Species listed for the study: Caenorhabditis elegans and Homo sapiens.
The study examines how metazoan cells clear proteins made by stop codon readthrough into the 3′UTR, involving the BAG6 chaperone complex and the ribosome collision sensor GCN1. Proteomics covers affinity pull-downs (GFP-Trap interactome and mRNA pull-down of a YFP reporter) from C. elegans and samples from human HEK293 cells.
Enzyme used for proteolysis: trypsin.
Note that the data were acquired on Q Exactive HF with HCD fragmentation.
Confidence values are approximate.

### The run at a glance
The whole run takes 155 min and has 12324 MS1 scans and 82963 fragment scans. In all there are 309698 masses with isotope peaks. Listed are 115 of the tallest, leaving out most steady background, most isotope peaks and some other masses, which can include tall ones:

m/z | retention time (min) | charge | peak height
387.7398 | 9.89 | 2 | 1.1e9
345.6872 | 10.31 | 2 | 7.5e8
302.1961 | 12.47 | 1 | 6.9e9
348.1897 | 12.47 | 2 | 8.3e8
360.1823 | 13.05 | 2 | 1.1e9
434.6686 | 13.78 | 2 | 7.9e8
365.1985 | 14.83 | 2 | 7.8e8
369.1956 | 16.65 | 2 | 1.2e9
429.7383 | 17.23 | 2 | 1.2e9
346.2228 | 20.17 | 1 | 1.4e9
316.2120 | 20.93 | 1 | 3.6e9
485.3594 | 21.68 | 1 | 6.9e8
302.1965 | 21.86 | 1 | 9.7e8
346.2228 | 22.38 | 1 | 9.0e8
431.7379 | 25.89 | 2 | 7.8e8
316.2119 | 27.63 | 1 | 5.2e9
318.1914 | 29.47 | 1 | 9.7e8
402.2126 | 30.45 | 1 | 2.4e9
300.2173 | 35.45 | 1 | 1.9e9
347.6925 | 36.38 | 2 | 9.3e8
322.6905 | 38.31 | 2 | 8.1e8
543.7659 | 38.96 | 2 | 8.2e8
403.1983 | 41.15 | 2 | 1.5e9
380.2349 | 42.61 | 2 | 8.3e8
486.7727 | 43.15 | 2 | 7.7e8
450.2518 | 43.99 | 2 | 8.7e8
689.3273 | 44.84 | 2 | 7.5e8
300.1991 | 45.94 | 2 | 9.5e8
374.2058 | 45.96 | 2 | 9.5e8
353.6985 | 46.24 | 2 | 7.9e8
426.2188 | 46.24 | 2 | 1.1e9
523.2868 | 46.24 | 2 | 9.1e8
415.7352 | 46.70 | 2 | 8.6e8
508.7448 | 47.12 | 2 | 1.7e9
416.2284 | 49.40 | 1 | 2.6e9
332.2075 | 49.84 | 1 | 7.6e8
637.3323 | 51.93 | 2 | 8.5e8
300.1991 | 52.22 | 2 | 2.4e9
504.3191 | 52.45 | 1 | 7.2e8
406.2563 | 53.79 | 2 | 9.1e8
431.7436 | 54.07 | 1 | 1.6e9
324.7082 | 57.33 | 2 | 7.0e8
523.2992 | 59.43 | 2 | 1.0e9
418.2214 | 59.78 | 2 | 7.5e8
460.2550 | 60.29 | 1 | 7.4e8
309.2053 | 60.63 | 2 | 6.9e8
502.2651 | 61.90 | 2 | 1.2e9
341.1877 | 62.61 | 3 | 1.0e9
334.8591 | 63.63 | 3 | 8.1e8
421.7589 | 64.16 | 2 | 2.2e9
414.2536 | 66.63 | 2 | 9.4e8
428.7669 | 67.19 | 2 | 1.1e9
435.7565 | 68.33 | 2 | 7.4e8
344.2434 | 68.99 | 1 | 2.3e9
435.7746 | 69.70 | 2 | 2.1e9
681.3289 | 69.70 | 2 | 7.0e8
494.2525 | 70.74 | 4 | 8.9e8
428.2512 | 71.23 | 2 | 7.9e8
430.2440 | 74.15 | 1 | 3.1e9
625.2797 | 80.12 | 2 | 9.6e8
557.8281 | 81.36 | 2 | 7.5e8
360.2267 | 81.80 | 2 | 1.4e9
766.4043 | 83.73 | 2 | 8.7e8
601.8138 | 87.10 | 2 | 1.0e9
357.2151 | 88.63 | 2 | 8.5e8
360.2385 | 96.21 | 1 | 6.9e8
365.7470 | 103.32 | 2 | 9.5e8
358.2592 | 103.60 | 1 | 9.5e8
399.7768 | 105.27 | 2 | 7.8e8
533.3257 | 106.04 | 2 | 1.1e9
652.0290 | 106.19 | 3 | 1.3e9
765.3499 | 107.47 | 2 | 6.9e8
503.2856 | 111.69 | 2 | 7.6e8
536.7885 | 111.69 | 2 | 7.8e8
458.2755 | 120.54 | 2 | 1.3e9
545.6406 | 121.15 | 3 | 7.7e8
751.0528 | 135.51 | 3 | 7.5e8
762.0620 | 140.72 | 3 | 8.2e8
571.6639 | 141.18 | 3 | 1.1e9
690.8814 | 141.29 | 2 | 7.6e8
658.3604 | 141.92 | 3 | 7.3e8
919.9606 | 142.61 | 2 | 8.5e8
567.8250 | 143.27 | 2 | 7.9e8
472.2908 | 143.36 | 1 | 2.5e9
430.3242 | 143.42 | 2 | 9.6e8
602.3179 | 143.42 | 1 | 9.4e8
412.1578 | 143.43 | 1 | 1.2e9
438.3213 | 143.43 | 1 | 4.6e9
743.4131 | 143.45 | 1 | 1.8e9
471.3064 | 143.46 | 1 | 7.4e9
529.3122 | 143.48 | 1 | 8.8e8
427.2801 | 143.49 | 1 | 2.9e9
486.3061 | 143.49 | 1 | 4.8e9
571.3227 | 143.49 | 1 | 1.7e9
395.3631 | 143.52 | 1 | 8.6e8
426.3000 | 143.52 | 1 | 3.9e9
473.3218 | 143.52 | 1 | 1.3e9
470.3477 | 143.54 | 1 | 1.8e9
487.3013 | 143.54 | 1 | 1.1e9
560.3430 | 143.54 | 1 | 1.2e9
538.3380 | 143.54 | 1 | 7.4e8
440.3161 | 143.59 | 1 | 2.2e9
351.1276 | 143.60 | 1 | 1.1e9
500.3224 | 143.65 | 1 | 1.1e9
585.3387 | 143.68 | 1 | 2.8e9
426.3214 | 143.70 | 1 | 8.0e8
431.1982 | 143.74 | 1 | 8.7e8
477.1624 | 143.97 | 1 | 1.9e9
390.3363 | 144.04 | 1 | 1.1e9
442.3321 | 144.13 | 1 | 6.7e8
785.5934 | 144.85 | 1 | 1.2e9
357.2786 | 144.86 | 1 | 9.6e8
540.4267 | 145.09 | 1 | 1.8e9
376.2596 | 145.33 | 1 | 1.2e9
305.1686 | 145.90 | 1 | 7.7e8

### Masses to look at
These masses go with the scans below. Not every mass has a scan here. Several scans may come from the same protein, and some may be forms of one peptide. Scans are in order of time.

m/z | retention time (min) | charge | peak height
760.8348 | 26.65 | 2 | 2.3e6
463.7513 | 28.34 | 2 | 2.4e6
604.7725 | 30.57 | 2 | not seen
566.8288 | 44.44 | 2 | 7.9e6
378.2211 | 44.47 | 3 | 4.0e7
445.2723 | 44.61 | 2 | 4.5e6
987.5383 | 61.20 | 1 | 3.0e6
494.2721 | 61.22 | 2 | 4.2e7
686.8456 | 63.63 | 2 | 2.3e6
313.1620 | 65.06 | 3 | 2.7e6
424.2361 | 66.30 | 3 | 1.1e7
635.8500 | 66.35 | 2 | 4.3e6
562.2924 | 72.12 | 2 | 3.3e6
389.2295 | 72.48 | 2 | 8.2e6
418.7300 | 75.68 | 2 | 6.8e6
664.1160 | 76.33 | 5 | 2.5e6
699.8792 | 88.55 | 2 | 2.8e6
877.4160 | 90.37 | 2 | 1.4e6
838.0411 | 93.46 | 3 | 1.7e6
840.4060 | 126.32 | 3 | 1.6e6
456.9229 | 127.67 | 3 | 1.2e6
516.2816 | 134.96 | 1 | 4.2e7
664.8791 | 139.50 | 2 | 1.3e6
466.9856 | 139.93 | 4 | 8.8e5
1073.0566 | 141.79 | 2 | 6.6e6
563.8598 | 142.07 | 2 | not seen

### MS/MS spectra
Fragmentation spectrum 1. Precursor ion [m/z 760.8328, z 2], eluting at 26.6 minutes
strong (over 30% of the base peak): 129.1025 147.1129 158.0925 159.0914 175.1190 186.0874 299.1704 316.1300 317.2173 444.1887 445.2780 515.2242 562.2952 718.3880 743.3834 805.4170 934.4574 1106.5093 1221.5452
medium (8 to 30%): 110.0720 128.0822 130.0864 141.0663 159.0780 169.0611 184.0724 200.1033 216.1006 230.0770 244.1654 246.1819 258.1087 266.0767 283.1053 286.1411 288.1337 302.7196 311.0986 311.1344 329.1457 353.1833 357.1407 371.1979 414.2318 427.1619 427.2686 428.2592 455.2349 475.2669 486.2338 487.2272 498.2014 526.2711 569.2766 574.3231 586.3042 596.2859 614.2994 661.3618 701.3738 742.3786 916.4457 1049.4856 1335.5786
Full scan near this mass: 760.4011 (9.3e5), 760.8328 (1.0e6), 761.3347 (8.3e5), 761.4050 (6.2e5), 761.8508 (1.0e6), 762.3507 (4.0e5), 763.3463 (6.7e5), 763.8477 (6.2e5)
Proposed peptide: NANDGDESGVSSNVR
Assignment confidence: near certain
Source protein: Dolichyl-diphosphooligosaccharide--protein glycosyltransferase subunit stt-3 (stt-3, P46975)
Peak annotations: [(175.1190, "y1"), (475.2669, "y4"), (562.2952, "y5"), (661.3618, "y6"), (718.3880, "y7"), (805.4170, "y8"), (934.4574, "y9"), (1049.4856, "y10"), (1106.5093, "y11"), (1221.5452, "y12"), (1335.5786, "y13"), (186.0874, "b2"), (916.4457, "y9-H2O"), (169.0611, "b2-NH3"), (283.1053, "b3-NH3"), (158.0925, "a2")]

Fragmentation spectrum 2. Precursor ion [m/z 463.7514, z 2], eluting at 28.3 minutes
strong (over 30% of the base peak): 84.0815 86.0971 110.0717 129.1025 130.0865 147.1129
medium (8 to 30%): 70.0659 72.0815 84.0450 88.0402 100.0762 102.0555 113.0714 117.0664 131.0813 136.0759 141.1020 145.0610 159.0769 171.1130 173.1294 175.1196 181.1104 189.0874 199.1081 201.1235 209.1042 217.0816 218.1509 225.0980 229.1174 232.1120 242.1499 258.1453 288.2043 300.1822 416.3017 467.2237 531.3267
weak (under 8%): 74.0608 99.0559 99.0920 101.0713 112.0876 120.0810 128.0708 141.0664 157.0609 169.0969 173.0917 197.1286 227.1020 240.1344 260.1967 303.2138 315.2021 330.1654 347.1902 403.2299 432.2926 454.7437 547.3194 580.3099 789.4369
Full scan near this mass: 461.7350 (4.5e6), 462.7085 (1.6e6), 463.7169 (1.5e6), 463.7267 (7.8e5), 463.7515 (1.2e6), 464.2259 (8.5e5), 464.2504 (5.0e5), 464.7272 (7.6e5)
Proposed peptide: HSLELAEK
Assignment confidence: very likely
Source protein: Protein CASP (C33D9.6, Q18377)
Peak annotations: [(147.1129, "y1"), (347.1902, "y3"), (789.4369, "y7"), (225.0980, "b2"), (467.2237, "b4"), (580.3099, "b5"), (129.1025, "y1-H2O"), (130.0865, "y1-NH3"), (258.1453, "y2-H2O"), (330.1654, "y3-NH3"), (454.7437, "prec-H2O 2+"), (84.0450, "Imm-E-H2O"), (84.0815, "Imm-K-NH3"), (86.0971, "Imm-L/I"), (102.0555, "Imm-E"), (110.0717, "Imm-H")]

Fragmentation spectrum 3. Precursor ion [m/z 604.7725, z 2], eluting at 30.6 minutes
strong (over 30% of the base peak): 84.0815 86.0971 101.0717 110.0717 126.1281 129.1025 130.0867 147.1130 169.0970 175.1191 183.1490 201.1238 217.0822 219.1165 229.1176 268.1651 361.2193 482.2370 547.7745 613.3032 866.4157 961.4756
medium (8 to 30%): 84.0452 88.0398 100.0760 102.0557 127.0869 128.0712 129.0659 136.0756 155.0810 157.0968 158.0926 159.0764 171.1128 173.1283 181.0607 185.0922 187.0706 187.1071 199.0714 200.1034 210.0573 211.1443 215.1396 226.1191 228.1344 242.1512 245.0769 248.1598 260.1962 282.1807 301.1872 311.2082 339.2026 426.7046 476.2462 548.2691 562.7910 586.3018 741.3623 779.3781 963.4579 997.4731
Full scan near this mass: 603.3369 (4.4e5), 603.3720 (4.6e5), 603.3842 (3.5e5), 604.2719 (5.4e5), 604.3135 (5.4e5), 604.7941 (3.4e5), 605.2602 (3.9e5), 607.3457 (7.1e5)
Proposed peptide: DEPSTDDSTIK isolated at M+1
Assignment confidence: near certain
Source protein: Protein CASP (C33D9.6, Q18377)
Peak annotations: [(147.1130, "y1"), (260.1962, "y2"), (779.3781, "y7"), (866.4157, "y8"), (963.4579, "y9"), (482.2370, "y9 2+"), (245.0769, "b2"), (129.1025, "y1-H2O"), (130.0867, "y1-NH3"), (88.0398, "a1"), (217.0822, "a2"), (84.0452, "Imm-E-H2O"), (84.0815, "Imm-K-NH3"), (86.0971, "Imm-L/I"), (102.0557, "Imm-E")]

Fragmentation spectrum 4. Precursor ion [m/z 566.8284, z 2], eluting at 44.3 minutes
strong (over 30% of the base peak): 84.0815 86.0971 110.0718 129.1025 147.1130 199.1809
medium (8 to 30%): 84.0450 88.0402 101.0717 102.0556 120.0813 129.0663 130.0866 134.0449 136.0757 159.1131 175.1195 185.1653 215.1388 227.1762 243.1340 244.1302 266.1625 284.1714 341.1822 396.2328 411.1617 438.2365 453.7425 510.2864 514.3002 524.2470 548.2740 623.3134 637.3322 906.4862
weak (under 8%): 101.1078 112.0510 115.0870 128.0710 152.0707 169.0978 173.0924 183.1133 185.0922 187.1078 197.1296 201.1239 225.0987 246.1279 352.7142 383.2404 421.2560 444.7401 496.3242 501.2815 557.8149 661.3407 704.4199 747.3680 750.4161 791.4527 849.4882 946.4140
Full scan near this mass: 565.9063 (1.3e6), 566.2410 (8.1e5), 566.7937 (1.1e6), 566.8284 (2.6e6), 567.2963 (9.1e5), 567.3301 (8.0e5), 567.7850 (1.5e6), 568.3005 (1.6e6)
Proposed peptide: LLDSHALVHK
Assignment confidence: near certain
Source protein: GB1/RHD3-type G domain-containing protein (atln-1, Q9BMU4)
Peak annotations: [(147.1130, "y1"), (284.1714, "y2"), (383.2404, "y3"), (496.3242, "y4"), (704.4199, "y6"), (352.7142, "y6 2+"), (791.4527, "y7"), (396.2328, "y7 2+"), (906.4862, "y8"), (453.7425, "y8 2+"), (510.2864, "y9 2+"), (227.1762, "b2"), (637.3322, "b6"), (750.4161, "b7"), (849.4882, "b8"), (129.1025, "y1-H2O"), (130.0866, "y1-NH3"), (266.1625, "y2-H2O"), (444.7401, "y8-H2O 2+"), (501.2815, "y9-H2O 2+"), (199.1809, "a2"), (225.0987, "int SH"), (411.1617, "int DSHA"), (421.2560, "int HALV"), (84.0815, "Imm-K-NH3"), (86.0971, "Imm-L/I"), (88.0402, "Imm-D"), (101.1078, "Imm-K"), (110.0718, "Imm-H")]

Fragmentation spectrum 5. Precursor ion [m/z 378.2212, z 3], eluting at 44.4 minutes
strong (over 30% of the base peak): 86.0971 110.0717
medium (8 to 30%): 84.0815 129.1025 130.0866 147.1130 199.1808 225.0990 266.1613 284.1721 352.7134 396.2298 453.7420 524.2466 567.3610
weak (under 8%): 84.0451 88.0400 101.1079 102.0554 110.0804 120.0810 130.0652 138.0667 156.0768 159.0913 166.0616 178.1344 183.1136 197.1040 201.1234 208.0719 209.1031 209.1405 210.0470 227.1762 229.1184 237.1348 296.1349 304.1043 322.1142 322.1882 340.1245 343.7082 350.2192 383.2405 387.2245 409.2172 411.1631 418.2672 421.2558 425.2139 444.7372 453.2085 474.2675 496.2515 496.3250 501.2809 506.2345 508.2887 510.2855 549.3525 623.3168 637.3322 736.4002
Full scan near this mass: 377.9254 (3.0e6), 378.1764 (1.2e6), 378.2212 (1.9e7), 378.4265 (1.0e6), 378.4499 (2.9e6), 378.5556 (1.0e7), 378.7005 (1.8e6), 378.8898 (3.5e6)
Same neutral mass as scan 4, in a different charge state and at about the same time. Recurring here: scan 4's y1, y2, y3, y4, y6 2+, y7 2+, y8 2+ and y9 2+.
Proposed peptide: LLDSHALVHK
Assignment confidence: near certain
Source protein: GB1/RHD3-type G domain-containing protein (atln-1, Q9BMU4)
Peak annotations: [(147.1130, "y1"), (284.1721, "y2"), (383.2405, "y3"), (496.3250, "y4"), (567.3610, "y5"), (352.7134, "y6 2+"), (396.2298, "y7 2+"), (453.7420, "y8 2+"), (510.2855, "y9 2+"), (227.1762, "b2"), (637.3322, "b6"), (129.1025, "y1-H2O"), (130.0866, "y1-NH3"), (266.1613, "y2-H2O"), (387.2245, "y7-H2O 2+"), (444.7372, "y8-H2O 2+"), (501.2809, "y9-H2O 2+"), (199.1808, "a2"), (197.1040, "int SH-CO"), (201.1234, "int LD-CO"), (209.1031, "int HA"), (209.1405, "int VH-CO"), (225.0990, "int SH"), (229.1184, "int LD"), (237.1348, "int VH"), (296.1349, "int SHA"), (322.1142, "int DSH-H2O"), (322.1882, "int HAL"), (340.1245, "int DSH"), (350.2192, "int LVH"), (409.2172, "int SHAL"), (411.1631, "int DSHA"), (421.2558, "int HALV"), (453.2085, "int LDSH"), (84.0815, "Imm-K-NH3"), (86.0971, "Imm-L/I"), (88.0400, "Imm-D"), (101.1079, "Imm-K"), (110.0717, "Imm-H")]

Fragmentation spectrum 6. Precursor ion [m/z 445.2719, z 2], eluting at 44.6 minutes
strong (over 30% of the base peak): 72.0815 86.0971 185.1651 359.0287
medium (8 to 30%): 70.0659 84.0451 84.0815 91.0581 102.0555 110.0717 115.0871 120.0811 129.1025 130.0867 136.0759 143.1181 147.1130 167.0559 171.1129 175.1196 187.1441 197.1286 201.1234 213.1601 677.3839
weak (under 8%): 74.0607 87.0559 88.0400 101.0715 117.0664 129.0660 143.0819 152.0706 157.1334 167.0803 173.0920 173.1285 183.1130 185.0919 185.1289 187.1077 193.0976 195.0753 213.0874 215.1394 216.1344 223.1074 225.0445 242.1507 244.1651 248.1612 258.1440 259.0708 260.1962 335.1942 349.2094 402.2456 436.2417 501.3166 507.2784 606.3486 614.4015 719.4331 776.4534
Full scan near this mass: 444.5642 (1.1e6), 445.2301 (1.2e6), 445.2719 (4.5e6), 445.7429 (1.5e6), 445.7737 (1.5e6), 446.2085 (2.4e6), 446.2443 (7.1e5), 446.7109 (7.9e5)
Proposed peptide: VALVTASTK
Assignment confidence: very likely
Source protein: DeHydrogenases, Short chain (dhs-13, O16619)
Peak annotations: [(147.1130, "y1"), (248.1612, "y2"), (335.1942, "y3"), (507.2784, "y5"), (606.3486, "y6"), (719.4331, "y7"), (171.1129, "b2"), (129.1025, "y1-H2O"), (130.0867, "y1-NH3"), (143.1181, "a2"), (72.0815, "Imm-V"), (74.0607, "Imm-T"), (84.0815, "Imm-K-NH3"), (86.0971, "Imm-L/I")]
Another precursor seems to contribute: IVAGLSTTK (2+, m/z 445.27): b2 213.1601, y3 349.2094, y4 436.2417, y7 677.3839, y8 776.4534

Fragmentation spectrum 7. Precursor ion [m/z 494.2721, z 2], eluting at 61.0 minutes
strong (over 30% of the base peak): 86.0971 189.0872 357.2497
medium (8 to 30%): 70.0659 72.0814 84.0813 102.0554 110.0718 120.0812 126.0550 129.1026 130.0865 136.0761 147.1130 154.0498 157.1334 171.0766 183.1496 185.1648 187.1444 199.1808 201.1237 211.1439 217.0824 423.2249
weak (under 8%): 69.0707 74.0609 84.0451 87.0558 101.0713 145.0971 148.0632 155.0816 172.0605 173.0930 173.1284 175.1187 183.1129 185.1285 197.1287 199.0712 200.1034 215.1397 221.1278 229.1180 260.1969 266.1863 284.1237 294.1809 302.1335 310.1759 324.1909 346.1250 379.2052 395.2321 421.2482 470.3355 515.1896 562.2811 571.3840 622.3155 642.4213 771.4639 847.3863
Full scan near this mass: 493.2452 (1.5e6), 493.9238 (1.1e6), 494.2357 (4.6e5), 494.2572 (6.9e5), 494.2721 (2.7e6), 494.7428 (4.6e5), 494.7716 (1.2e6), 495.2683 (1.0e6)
Proposed peptide: SEEATIPIK
Assignment confidence: near certain
Source protein: Dolichyl-diphosphooligosaccharide--protein glycosyltransferase subunit stt-3 (stt-3, P46975)
Peak annotations: [(147.1130, "y1"), (260.1969, "y2"), (357.2497, "y3"), (470.3355, "y4"), (571.3840, "y5"), (642.4213, "y6"), (771.4639, "y7"), (217.0824, "b2"), (346.1250, "b3"), (129.1026, "y1-H2O"), (130.0865, "y1-NH3"), (199.0712, "b2-H2O"), (189.0872, "a2"), (145.0971, "int AT-CO"), (155.0816, "int AT-H2O"), (173.0930, "int AT"), (183.1496, "int IP-CO"), (187.1444, "int TI-CO"), (197.1287, "int TI-H2O"), (211.1439, "int IP"), (215.1397, "int TI"), (284.1237, "int EAT-H2O"), (302.1335, "int EAT"), (70.0659, "Imm-P"), (74.0609, "Imm-T"), (84.0451, "Imm-E-H2O"), (84.0813, "Imm-K-NH3"), (86.0971, "Imm-L/I"), (102.0554, "Imm-E")]

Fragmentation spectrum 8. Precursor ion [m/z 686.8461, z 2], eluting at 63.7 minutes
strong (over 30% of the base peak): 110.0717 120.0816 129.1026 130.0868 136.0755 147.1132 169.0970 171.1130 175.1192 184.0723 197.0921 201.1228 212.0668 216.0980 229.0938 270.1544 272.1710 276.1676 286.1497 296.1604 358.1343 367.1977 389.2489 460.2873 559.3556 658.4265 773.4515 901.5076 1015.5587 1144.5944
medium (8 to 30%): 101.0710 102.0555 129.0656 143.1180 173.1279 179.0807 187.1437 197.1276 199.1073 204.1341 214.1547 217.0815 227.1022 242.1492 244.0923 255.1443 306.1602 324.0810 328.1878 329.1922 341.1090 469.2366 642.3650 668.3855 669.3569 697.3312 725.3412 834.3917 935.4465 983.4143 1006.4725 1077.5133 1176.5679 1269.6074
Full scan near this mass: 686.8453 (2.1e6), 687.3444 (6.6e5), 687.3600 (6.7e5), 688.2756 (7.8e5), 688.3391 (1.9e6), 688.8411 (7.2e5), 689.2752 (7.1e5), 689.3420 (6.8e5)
Proposed peptide: NNENQDVVALTR
Assignment confidence: near certain
Source protein: Protein CASP (C33D9.6, Q18377)
Peak annotations: [(175.1192, "y1"), (276.1676, "y2"), (389.2489, "y3"), (460.2873, "y4"), (559.3556, "y5"), (658.4265, "y6"), (773.4515, "y7"), (901.5076, "y8"), (1015.5587, "y9"), (1144.5944, "y10"), (229.0938, "b2"), (358.1343, "b3"), (212.0668, "b2-NH3"), (341.1090, "b3-NH3"), (101.0710, "Imm-Q"), (102.0555, "Imm-E")]

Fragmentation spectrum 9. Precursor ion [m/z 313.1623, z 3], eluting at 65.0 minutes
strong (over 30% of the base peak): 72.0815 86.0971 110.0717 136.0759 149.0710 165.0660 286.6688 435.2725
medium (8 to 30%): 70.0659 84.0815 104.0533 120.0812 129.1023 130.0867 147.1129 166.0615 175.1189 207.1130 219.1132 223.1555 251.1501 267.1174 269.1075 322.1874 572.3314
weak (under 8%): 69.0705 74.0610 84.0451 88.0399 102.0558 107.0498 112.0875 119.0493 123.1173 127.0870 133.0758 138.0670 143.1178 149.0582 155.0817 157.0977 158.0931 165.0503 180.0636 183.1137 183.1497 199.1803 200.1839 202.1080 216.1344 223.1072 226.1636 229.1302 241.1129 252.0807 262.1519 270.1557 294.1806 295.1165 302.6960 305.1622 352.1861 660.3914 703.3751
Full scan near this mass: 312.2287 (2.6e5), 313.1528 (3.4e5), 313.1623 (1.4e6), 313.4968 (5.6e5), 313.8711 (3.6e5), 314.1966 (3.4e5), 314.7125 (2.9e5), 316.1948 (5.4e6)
Proposed peptide: AYMHIFR
Assignment confidence: near certain
Source protein: GB1/RHD3-type G domain-containing protein (atln-1, Q9BMU4)
Peak annotations: [(175.1189, "y1"), (322.1874, "y2"), (435.2725, "y3"), (572.3314, "y4"), (286.6688, "y4 2+"), (703.3751, "y5"), (352.1861, "y5 2+"), (158.0931, "y1-NH3"), (305.1622, "y2-NH3"), (207.1130, "a2"), (223.1555, "int HI-CO"), (241.1129, "int MH-CO"), (251.1501, "int HI"), (269.1075, "int MH"), (86.0971, "Imm-L/I"), (104.0533, "Imm-M"), (110.0717, "Imm-H"), (112.0875, "Imm-R-NH3"), (120.0812, "Imm-F"), (136.0759, "Imm-Y")]

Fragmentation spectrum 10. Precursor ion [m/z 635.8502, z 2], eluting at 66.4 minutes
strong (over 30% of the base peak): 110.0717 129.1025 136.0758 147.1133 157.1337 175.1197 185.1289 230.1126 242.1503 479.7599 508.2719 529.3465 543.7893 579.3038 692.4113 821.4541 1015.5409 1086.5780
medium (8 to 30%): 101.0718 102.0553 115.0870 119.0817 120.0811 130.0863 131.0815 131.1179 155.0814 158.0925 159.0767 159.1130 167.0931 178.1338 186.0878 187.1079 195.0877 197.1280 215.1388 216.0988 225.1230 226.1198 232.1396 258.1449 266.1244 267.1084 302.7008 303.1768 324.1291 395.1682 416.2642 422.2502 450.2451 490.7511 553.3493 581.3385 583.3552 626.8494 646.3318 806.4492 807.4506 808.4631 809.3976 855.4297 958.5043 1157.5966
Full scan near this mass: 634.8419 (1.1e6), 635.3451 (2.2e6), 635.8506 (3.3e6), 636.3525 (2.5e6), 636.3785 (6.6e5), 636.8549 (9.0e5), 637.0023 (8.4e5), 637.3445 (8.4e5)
Proposed peptide: IAAGHEYLLAGR
Assignment confidence: near certain
Source protein: Putative metalloproteinase inhibitor tag-225 (tag-225, Q21265)
Peak annotations: [(175.1197, "y1"), (232.1396, "y2"), (303.1768, "y3"), (416.2642, "y4"), (529.3465, "y5"), (692.4113, "y6"), (821.4541, "y7"), (958.5043, "y8"), (479.7599, "y8 2+"), (1015.5409, "y9"), (508.2719, "y9 2+"), (1086.5780, "y10"), (543.7893, "y10 2+"), (1157.5966, "y11"), (579.3038, "y11 2+"), (185.1289, "b2"), (450.2451, "b5"), (855.4297, "b8"), (158.0925, "y1-NH3"), (157.1337, "a2"), (422.2502, "a5"), (626.8494, "prec-H2O 2+"), (167.0931, "int GH-CO"), (195.0877, "int GH"), (242.1503, "int LAG"), (266.1244, "int AGH"), (267.1084, "int HE"), (324.1291, "int GHE"), (395.1682, "int AGHE"), (102.0553, "Imm-E"), (110.0717, "Imm-H"), (136.0758, "Imm-Y")]

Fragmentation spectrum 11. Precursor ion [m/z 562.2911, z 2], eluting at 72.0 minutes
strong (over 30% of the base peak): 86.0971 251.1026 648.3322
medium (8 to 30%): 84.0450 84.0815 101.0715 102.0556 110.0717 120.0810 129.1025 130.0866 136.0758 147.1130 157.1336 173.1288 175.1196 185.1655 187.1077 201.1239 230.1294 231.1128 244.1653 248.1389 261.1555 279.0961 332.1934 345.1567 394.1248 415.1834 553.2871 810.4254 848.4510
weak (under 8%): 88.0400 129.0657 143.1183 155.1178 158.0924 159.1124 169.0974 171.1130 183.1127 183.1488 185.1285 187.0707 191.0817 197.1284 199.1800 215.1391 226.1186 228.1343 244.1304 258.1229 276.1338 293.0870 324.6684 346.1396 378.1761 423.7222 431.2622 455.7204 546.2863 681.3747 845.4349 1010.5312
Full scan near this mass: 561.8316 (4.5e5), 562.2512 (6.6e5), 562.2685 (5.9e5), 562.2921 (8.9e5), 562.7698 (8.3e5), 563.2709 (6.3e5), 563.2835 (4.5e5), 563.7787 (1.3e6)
Proposed peptide: QFSIPTSSTR
Assignment confidence: very likely
Source protein: SH2 domain-containing protein (C07E3.3, K8FDZ1)
Peak annotations: [(175.1196, "y1"), (648.3322, "y6"), (324.6684, "y6 2+"), (848.4510, "y8"), (276.1338, "b2"), (158.0924, "y1-NH3"), (258.1229, "b2-H2O"), (345.1567, "b3-H2O"), (346.1396, "b3-NH3"), (101.0715, "a1"), (248.1389, "a2"), (553.2871, "prec-H2O 2+"), (84.0450, "Imm-Q-NH3"), (86.0971, "Imm-L/I"), (120.0810, "Imm-F")]

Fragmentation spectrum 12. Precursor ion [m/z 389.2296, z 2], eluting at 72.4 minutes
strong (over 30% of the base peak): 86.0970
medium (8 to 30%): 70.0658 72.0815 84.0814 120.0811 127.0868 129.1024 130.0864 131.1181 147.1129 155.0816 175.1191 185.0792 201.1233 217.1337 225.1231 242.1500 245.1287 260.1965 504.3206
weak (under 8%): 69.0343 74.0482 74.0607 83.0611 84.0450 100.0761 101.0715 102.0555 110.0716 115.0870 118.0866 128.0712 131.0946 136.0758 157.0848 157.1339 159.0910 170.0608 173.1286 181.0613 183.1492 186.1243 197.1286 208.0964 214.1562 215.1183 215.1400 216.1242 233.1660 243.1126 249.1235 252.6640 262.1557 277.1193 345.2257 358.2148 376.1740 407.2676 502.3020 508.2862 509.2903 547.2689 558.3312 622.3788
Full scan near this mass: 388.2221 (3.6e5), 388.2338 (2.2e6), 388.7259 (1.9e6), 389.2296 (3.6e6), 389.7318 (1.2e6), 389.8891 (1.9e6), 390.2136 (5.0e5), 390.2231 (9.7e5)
Proposed peptide: AGIEFIK
Assignment confidence: likely
Source protein: Receptor-type guanylate cyclase gcy-2 (gcy-2, Q10029), if the peptide is right
Peak annotations: [(147.1129, "y1"), (260.1965, "y2"), (407.2676, "y3"), (242.1500, "b3"), (129.1024, "y1-H2O"), (130.0864, "y1-NH3"), (101.0715, "a2"), (214.1562, "a3"), (84.0450, "Imm-E-H2O"), (84.0814, "Imm-K-NH3"), (86.0970, "Imm-L/I"), (102.0555, "Imm-E"), (120.0811, "Imm-F")]

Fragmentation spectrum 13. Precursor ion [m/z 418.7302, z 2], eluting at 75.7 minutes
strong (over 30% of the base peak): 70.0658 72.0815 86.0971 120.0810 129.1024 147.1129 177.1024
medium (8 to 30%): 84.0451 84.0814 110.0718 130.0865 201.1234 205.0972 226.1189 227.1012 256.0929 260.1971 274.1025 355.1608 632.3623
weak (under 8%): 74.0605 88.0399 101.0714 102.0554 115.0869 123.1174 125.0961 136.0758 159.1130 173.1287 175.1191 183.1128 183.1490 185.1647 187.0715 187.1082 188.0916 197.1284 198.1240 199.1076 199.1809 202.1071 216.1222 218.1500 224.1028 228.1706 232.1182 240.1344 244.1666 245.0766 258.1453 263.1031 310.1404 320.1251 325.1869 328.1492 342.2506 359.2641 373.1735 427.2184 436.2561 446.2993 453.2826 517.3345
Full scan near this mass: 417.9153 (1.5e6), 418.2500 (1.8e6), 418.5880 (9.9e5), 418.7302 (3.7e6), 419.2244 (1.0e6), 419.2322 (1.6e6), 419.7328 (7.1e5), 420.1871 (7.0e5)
Proposed peptide: GFDASVLK
Assignment confidence: near certain
Source protein: Uncharacterized protein (C10B5.3, O16319)
Peak annotations: [(147.1129, "y1"), (260.1971, "y2"), (359.2641, "y3"), (446.2993, "y4"), (517.3345, "y5"), (632.3623, "y6"), (205.0972, "b2"), (320.1251, "b3"), (129.1024, "y1-H2O"), (130.0865, "y1-NH3"), (177.1024, "a2"), (159.1130, "int SV-CO"), (187.0715, "int DA"), (187.1082, "int SV"), (240.1344, "int ASV-H2O"), (256.0929, "int DAS-H2O"), (258.1453, "int ASV"), (263.1031, "int FD"), (274.1025, "int DAS"), (373.1735, "int DASV"), (72.0815, "Imm-V"), (84.0814, "Imm-K-NH3"), (86.0971, "Imm-L/I"), (88.0399, "Imm-D"), (120.0810, "Imm-F")]

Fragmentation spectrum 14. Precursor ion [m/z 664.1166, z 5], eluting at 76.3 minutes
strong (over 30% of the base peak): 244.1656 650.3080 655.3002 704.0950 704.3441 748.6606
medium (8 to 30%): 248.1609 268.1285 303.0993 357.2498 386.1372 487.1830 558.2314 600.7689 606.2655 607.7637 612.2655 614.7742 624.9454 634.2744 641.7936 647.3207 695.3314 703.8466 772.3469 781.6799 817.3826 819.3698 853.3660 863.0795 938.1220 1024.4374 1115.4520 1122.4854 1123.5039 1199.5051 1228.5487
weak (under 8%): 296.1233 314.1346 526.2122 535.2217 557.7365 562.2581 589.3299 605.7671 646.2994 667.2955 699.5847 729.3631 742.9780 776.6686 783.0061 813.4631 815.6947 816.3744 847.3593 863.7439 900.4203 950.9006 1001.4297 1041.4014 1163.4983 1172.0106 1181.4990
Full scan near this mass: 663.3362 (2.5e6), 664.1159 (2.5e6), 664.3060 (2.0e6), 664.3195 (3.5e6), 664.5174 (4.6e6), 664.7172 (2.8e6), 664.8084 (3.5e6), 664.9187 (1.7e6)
Proposed peptide: (ac)-METTPQNEHNEHQQQQHAGHVEDVLLPK
Assignment confidence: very likely
Source protein: GB1/RHD3-type G domain-containing protein (atln-1, Q9BMU4)
Peak annotations: [(244.1656, "y2"), (357.2498, "y3"), (813.4631, "y7"), (589.3299, "y11 2+"), (863.0795, "y22 3+"), (938.1220, "y24 3+"), (303.0993, "b2"), (386.1372, "b3-H2O"), (487.1830, "b4-H2O")]

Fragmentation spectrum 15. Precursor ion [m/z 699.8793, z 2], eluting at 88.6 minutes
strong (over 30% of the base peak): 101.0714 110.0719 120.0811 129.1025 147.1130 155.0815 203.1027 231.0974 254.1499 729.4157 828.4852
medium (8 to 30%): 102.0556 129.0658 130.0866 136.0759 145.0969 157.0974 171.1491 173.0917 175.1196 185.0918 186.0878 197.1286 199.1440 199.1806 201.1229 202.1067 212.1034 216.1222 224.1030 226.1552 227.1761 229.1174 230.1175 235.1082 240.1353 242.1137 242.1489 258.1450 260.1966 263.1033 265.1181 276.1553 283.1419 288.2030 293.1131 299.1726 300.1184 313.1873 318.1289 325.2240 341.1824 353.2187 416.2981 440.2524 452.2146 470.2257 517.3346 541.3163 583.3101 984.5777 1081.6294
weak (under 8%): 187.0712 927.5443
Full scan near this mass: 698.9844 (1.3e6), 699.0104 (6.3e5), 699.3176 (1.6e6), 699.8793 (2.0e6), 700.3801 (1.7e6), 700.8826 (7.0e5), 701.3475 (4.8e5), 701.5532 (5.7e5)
Proposed peptide: TESPGVVPDGTVLK
Assignment confidence: near certain
Source protein: UTP--glucose-1-phosphate uridylyltransferase (CELE_D1005.2, Q18910)
Peak annotations: [(147.1130, "y1"), (260.1966, "y2"), (517.3346, "y5"), (729.4157, "y7"), (828.4852, "y8"), (927.5443, "y9"), (984.5777, "y10"), (1081.6294, "y11"), (541.3163, "y11 2+"), (231.0974, "b2"), (318.1289, "b3"), (129.1025, "y1-H2O"), (130.0866, "y1-NH3"), (300.1184, "b3-H2O"), (203.1027, "a2"), (224.1030, "int SPG-H2O"), (240.1353, "int GTV-H2O"), (242.1137, "int SPG"), (254.1499, "int PGV"), (258.1450, "int GTV"), (341.1824, "int SPGV"), (353.2187, "int PGVV"), (470.2257, "int PDGTV"), (583.3101, "int PDGTVL"), (102.0556, "Imm-E")]

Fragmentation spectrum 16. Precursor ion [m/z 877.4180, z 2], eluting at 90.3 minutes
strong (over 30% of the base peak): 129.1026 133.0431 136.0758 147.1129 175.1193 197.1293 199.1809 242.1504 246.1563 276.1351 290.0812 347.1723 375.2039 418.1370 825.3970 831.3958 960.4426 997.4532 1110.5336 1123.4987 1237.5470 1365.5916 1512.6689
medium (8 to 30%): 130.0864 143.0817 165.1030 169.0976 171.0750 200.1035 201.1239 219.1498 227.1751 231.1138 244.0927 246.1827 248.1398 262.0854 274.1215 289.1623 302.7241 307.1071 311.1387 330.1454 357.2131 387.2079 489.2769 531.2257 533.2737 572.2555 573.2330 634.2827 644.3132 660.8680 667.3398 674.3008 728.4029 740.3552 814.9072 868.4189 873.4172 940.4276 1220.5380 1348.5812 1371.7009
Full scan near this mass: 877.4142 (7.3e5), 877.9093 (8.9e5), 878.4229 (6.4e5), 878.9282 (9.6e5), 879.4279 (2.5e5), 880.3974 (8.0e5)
Proposed peptide: AAVFQNYENQVDEAR
Assignment confidence: very likely
Source protein: Calpain catalytic domain-containing protein (clp-2, Q22143)
Peak annotations: [(175.1193, "y1"), (246.1563, "y2"), (831.3958, "y7"), (960.4426, "y8"), (1123.4987, "y9"), (1237.5470, "y10"), (1512.6689, "y12"), (143.0817, "b2"), (242.1504, "b3"), (1348.5812, "y11-NH3"), (674.3008, "y11-H2O 2+"), (375.2039, "int VFQ"), (136.0758, "Imm-Y")]

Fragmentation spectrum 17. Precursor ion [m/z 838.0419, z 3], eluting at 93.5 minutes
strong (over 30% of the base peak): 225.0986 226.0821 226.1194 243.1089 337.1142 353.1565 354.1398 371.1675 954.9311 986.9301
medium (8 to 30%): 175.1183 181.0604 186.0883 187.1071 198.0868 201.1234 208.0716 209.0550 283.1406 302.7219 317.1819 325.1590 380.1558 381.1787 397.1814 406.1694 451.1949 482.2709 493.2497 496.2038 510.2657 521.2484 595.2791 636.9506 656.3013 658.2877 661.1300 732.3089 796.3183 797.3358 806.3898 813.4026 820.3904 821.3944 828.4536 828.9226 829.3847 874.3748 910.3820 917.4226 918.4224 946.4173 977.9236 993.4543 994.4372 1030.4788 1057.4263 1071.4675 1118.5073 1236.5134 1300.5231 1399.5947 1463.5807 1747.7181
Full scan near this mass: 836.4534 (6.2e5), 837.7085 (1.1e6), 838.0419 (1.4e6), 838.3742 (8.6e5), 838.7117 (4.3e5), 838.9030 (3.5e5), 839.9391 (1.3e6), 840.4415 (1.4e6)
Proposed peptide: QNQPAPQGNLYNEFNHYDSM(ox)K isolated at M+1
Assignment confidence: near certain
Source protein: SH2 domain-containing protein (C07E3.3, K8FDZ1)
Peak annotations: [(381.1787, "y3"), (496.2038, "y4"), (796.3183, "y6"), (910.3820, "y7"), (1057.4263, "y8"), (1300.5231, "y10"), (1463.5807, "y11"), (732.3089, "y11 2+"), (1747.7181, "y14"), (874.3748, "y14 2+"), (986.9301, "y16 2+"), (243.1089, "b2"), (371.1675, "b3"), (821.3944, "b8"), (317.1819, "y3-CH4SO"), (1399.5947, "y11-CH4SO"), (954.9311, "y16-CH4SO 2+"), (977.9236, "y16-H2O 2+"), (225.0986, "b2-H2O"), (226.0821, "b2-NH3"), (353.1565, "b3-H2O"), (354.1398, "b3-NH3"), (451.1949, "b4-NH3"), (521.2484, "b5-H2O"), (917.4226, "b9-H2O"), (918.4224, "b9-NH3"), (186.0883, "int QG"), (226.1194, "int QP"), (283.1406, "int PQG"), (397.1814, "int PQGN"), (510.2657, "int PQGNL")]

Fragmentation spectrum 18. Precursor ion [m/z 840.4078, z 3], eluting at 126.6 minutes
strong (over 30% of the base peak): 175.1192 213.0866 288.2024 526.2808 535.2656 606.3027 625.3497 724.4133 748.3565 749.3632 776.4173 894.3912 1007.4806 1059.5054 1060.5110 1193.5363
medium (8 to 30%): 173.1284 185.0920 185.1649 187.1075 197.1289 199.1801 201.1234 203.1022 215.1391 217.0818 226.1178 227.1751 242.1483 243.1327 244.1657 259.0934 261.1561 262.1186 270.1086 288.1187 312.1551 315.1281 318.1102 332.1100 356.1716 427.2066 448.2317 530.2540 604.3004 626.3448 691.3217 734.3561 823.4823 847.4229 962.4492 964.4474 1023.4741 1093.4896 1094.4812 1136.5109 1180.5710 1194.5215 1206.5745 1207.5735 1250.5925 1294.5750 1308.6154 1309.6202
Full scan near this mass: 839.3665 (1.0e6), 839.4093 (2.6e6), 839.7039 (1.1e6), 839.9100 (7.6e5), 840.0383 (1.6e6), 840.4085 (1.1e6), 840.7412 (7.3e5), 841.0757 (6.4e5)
Proposed peptide: FAHAVVVVTDDATGELC(cam)QASC(cam)IR
Assignment confidence: near certain
Source protein: Uncharacterized protein (C10B5.3, O16319)
Peak annotations: [(175.1192, "y1"), (288.2024, "y2"), (448.2317, "y3"), (535.2656, "y4"), (606.3027, "y5"), (734.3561, "y6"), (894.3912, "y7"), (1007.4806, "y8"), (1136.5109, "y9"), (1193.5363, "y10"), (1294.5750, "y11"), (356.1716, "b3"), (427.2066, "b4"), (526.2808, "b5"), (625.3497, "b6"), (724.4133, "b7"), (823.4823, "b8"), (604.3004, "b12-H2O 2+"), (173.1284, "int VT-CO"), (201.1234, "int VT"), (215.1391, "int EL-CO"), (217.0818, "int TD"), (243.1327, "int EL"), (270.1086, "int DAT-H2O"), (288.1187, "int DAT"), (332.1100, "int TDD")]
Another precursor seems to contribute: FNSENVMTEEEFPDVGSGGSDLR (3+, m/z 839.37): b2 262.1186, y8 748.3565, y9 847.4229, y10 962.4492, y11 1059.5054, y12 1206.5745

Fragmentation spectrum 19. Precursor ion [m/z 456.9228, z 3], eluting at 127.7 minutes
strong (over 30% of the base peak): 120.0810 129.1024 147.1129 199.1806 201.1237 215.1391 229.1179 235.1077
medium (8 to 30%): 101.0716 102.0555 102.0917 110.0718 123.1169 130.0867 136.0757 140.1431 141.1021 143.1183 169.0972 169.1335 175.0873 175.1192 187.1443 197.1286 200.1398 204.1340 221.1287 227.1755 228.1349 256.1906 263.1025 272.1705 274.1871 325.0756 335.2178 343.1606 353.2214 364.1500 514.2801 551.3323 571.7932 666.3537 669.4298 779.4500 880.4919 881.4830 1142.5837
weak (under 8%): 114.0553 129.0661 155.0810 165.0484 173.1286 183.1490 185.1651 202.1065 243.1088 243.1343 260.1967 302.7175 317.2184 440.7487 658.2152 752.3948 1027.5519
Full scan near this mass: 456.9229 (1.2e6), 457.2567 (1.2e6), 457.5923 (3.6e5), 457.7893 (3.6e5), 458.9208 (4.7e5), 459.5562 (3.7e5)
Proposed peptide: LIDFTLDRFTK
Assignment confidence: near certain
Source protein: DeHydrogenases, Short chain (dhs-13, O16619)
Peak annotations: [(147.1129, "y1"), (551.3323, "y4"), (666.3537, "y5"), (779.4500, "y6"), (880.4919, "y7"), (440.7487, "y7 2+"), (1027.5519, "y8"), (514.2801, "y8 2+"), (1142.5837, "y9"), (571.7932, "y9 2+"), (227.1755, "b2"), (129.1024, "y1-H2O"), (130.0867, "y1-NH3"), (199.1806, "a2"), (364.1500, "int DFT"), (120.0810, "Imm-F")]

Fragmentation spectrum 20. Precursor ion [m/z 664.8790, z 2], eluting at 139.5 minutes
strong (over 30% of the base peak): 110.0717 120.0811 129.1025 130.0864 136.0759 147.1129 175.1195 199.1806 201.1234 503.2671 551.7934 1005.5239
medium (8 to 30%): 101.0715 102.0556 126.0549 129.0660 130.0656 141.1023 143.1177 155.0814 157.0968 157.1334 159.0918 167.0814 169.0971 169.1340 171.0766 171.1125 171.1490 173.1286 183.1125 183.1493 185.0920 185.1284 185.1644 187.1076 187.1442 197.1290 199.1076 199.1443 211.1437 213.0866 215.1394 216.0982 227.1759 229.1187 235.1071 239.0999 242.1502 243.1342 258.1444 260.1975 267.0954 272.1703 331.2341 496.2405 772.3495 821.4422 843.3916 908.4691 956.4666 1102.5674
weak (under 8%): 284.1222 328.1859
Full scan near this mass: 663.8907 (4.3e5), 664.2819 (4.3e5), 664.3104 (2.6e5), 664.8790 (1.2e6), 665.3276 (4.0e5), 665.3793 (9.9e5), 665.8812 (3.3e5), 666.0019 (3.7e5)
Proposed peptide: LLPPSVDFEALK
Assignment confidence: near certain
Source protein: Ryanodine receptor (unc-68, A0A2C9C3E8)
Peak annotations: [(147.1129, "y1"), (260.1975, "y2"), (331.2341, "y3"), (821.4422, "y7"), (908.4691, "y8"), (1005.5239, "y9"), (503.2671, "y9 2+"), (551.7934, "y10 2+"), (227.1759, "b2"), (129.1025, "y1-H2O"), (130.0864, "y1-NH3"), (199.1806, "a2"), (496.2405, "int PPSVD"), (102.0556, "Imm-E"), (120.0811, "Imm-F")]

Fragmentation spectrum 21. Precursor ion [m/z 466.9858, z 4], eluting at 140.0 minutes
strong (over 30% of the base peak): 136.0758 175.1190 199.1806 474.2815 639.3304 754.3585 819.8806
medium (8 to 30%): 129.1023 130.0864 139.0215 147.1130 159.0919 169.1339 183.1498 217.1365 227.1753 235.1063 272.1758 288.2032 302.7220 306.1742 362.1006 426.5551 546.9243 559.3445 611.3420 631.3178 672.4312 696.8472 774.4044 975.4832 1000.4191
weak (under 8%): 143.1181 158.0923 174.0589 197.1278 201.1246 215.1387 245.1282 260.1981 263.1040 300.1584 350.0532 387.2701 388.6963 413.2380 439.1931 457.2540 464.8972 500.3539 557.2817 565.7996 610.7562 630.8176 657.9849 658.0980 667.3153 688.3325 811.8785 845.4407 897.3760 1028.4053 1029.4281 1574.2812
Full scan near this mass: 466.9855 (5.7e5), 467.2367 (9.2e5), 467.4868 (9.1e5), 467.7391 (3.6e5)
Proposed peptide: IIMDDFREAYHWLR
Assignment confidence: near certain
Source protein: Dolichyl-diphosphooligosaccharide--protein glycosyltransferase subunit stt-3 (stt-3, P46975)
Peak annotations: [(175.1190, "y1"), (288.2032, "y2"), (474.2815, "y3"), (611.3420, "y4"), (306.1742, "y4 2+"), (774.4044, "y5"), (845.4407, "y6"), (565.7996, "y8 2+"), (639.3304, "y9 2+"), (426.5551, "y9 3+"), (696.8472, "y10 2+"), (464.8972, "y10 3+"), (754.3585, "y11 2+"), (819.8806, "y12 2+"), (546.9243, "y12 3+"), (227.1753, "b2"), (158.0923, "y1-NH3"), (457.2540, "y3-NH3"), (557.2817, "y8-NH3 2+"), (630.8176, "y9-NH3 2+"), (688.3325, "y10-NH3 2+"), (199.1806, "a2"), (235.1063, "int AY"), (263.1040, "int DF"), (362.1006, "int MDD"), (136.0758, "Imm-Y"), (159.0919, "Imm-W")]

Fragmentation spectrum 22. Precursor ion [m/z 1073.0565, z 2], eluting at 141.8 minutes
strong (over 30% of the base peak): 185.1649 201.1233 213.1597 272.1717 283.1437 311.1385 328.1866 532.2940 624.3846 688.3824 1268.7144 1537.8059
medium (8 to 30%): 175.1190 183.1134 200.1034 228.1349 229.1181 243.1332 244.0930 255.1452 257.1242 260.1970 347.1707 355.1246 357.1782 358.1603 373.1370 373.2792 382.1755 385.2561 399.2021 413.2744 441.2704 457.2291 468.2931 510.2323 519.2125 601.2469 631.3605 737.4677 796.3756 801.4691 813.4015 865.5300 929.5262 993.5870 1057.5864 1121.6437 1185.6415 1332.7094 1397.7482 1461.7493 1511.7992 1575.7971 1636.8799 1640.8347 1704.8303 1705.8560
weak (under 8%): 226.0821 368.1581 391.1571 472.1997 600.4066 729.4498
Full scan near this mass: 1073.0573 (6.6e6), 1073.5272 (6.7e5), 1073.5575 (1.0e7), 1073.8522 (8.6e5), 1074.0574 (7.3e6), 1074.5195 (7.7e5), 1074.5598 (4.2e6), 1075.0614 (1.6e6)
Proposed peptide: LVDIENEFQQQLGVM(ox)IPR
Assignment confidence: near certain
Source protein: GB1/RHD3-type G domain-containing protein (atln-1, Q9BMU4)
Peak annotations: [(175.1190, "y1"), (272.1717, "y2"), (385.2561, "y3"), (532.2940, "y4"), (631.3605, "y5"), (688.3824, "y6"), (801.4691, "y7"), (929.5262, "y8"), (1057.5864, "y9"), (1185.6415, "y10"), (1332.7094, "y11"), (1461.7493, "y12"), (1575.7971, "y13"), (1704.8303, "y14"), (213.1597, "b2"), (328.1866, "b3"), (441.2704, "b4"), (813.4015, "b7"), (255.1452, "y2-NH3"), (468.2931, "y4-CH4SO"), (624.3846, "y6-CH4SO"), (737.4677, "y7-CH4SO"), (865.5300, "y8-CH4SO"), (993.5870, "y9-CH4SO"), (1121.6437, "y10-CH4SO"), (1268.7144, "y11-CH4SO"), (1397.7482, "y12-CH4SO"), (1511.7992, "y13-CH4SO"), (1640.8347, "y14-CH4SO"), (796.3756, "b7-NH3"), (185.1649, "a2"), (413.2744, "a4"), (201.1233, "int DI-CO"), (226.0821, "int EN-H2O"), (229.1181, "int DI"), (243.1332, "int IE"), (244.0930, "int EN"), (257.1242, "int QQ"), (355.1246, "int ENE-H2O"), (357.1782, "int IEN"), (358.1603, "int DIE"), (373.1370, "int ENE"), (457.2291, "int VDIE")]

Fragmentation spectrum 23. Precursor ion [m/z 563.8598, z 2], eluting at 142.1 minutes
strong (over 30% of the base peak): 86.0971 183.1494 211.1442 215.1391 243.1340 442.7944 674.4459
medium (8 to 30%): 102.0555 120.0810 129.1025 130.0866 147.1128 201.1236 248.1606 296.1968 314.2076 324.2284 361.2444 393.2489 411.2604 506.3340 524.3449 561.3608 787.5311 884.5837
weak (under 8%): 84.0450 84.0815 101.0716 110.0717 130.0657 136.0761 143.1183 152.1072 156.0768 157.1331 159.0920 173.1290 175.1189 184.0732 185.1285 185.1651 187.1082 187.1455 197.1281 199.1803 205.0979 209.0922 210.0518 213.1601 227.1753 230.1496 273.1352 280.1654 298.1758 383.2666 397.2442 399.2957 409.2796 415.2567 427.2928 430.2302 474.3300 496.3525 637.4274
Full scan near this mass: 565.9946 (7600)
Proposed peptide: LEPLISLITK
Assignment confidence: near certain
Source protein: Protein asunder (ints-13, O44500)
Peak annotations: [(147.1128, "y1"), (248.1606, "y2"), (361.2444, "y3"), (474.3300, "y4"), (561.3608, "y5"), (674.4459, "y6"), (787.5311, "y7"), (884.5837, "y8"), (442.7944, "y8 2+"), (243.1340, "b2"), (129.1025, "y1-H2O"), (130.0866, "y1-NH3"), (230.1496, "y2-H2O"), (215.1391, "a2"), (173.1290, "int IS-CO"), (183.1494, "int PL-CO"), (199.1803, "int LI-CO"), (201.1236, "int IS"), (211.1442, "int PL"), (227.1753, "int LI"), (296.1968, "int LIS-H2O"), (314.2076, "int LIS"), (324.2284, "int PLI"), (411.2604, "int PLIS"), (415.2567, "int SLIT"), (427.2928, "int LISL"), (524.3449, "int PLISL"), (637.4274, "int PLISLI"), (84.0450, "Imm-E-H2O"), (84.0815, "Imm-K-NH3"), (86.0971, "Imm-L/I"), (102.0555, "Imm-E")]

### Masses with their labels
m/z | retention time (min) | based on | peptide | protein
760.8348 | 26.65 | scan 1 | NANDGDESGVSSNVR | stt-3
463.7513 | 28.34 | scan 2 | HSLELAEK | C33D9.6
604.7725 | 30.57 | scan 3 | DEPSTDDSTIK isolated at M+1 | C33D9.6
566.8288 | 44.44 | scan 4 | LLDSHALVHK | atln-1
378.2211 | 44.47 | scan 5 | LLDSHALVHK | atln-1
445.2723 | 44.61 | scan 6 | VALVTASTK | dhs-13
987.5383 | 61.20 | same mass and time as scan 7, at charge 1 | SEEATIPIK | stt-3
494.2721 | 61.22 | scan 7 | SEEATIPIK | stt-3
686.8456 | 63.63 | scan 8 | NNENQDVVALTR | C33D9.6
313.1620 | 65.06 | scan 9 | AYMHIFR | atln-1
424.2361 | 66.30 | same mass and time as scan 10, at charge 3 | IAAGHEYLLAGR | tag-225
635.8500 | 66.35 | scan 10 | IAAGHEYLLAGR | tag-225
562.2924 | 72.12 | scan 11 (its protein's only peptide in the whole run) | QFSIPTSSTR | C07E3.3 (rests on one peptide)
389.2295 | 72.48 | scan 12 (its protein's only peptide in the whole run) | AGIEFIK (uncertain) | gcy-2, if the peptide is right (rests on one peptide)
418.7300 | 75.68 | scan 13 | GFDASVLK | C10B5.3
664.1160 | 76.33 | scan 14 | (ac)-METTPQNEHNEHQQQQHAGHVEDVLLPK | atln-1
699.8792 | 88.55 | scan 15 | TESPGVVPDGTVLK | UTP--glucose-1-phosphate uridylyltransferase (Q18910)
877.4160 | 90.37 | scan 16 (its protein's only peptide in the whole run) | AAVFQNYENQVDEAR | clp-2 (rests on one peptide)
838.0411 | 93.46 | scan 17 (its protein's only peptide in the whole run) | QNQPAPQGNLYNEFNHYDSM(ox)K isolated at M+1 | C07E3.3 (rests on one peptide)
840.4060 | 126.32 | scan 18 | FAHAVVVVTDDATGELC(cam)QASC(cam)IR | C10B5.3
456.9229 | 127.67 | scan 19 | LIDFTLDRFTK | dhs-13
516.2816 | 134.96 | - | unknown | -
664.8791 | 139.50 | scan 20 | LLPPSVDFEALK | unc-68
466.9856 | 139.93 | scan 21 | IIMDDFREAYHWLR | stt-3
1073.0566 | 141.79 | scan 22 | LVDIENEFQQQLGVM(ox)IPR | atln-1
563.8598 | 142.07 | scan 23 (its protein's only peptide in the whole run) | LEPLISLITK | ints-13 (rests on one peptide)

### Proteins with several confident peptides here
- Scans 1, 7 and 21: 3 peptides of Dolichyl-diphosphooligosaccharide--protein glycosyltransferase subunit stt-3 (stt-3, P46975). These scans cover residues 465-479, 522-535 and 726-734 of its 757 residues.
- Scans 2, 3 and 8: 3 peptides of Protein CASP (C33D9.6, Q18377). These scans cover residues 211-218, 231-242 and 254-264 of its 485 residues.
- Scans 4, 5, 9, 14 and 22: 4 peptides of GB1/RHD3-type G domain-containing protein (atln-1, Q9BMU4). These scans cover residues 1-28, 297-324 and 342-348 of its 573 residues.
- Scans 6 and 19: 2 peptides of DeHydrogenases, Short chain (dhs-13, O16619). These scans cover residues 13-21 and 78-88 of its 257 residues.
- Scans 11 and 17: 2 peptides of SH2 domain-containing protein (C07E3.3, K8FDZ1). These scans cover residues 87-107 and 131-140 of its 1186 residues.
- Scans 13 and 18: 2 peptides of Uncharacterized protein (C10B5.3, O16319). These scans cover residues 2-9 and 33-55 of its 148 residues.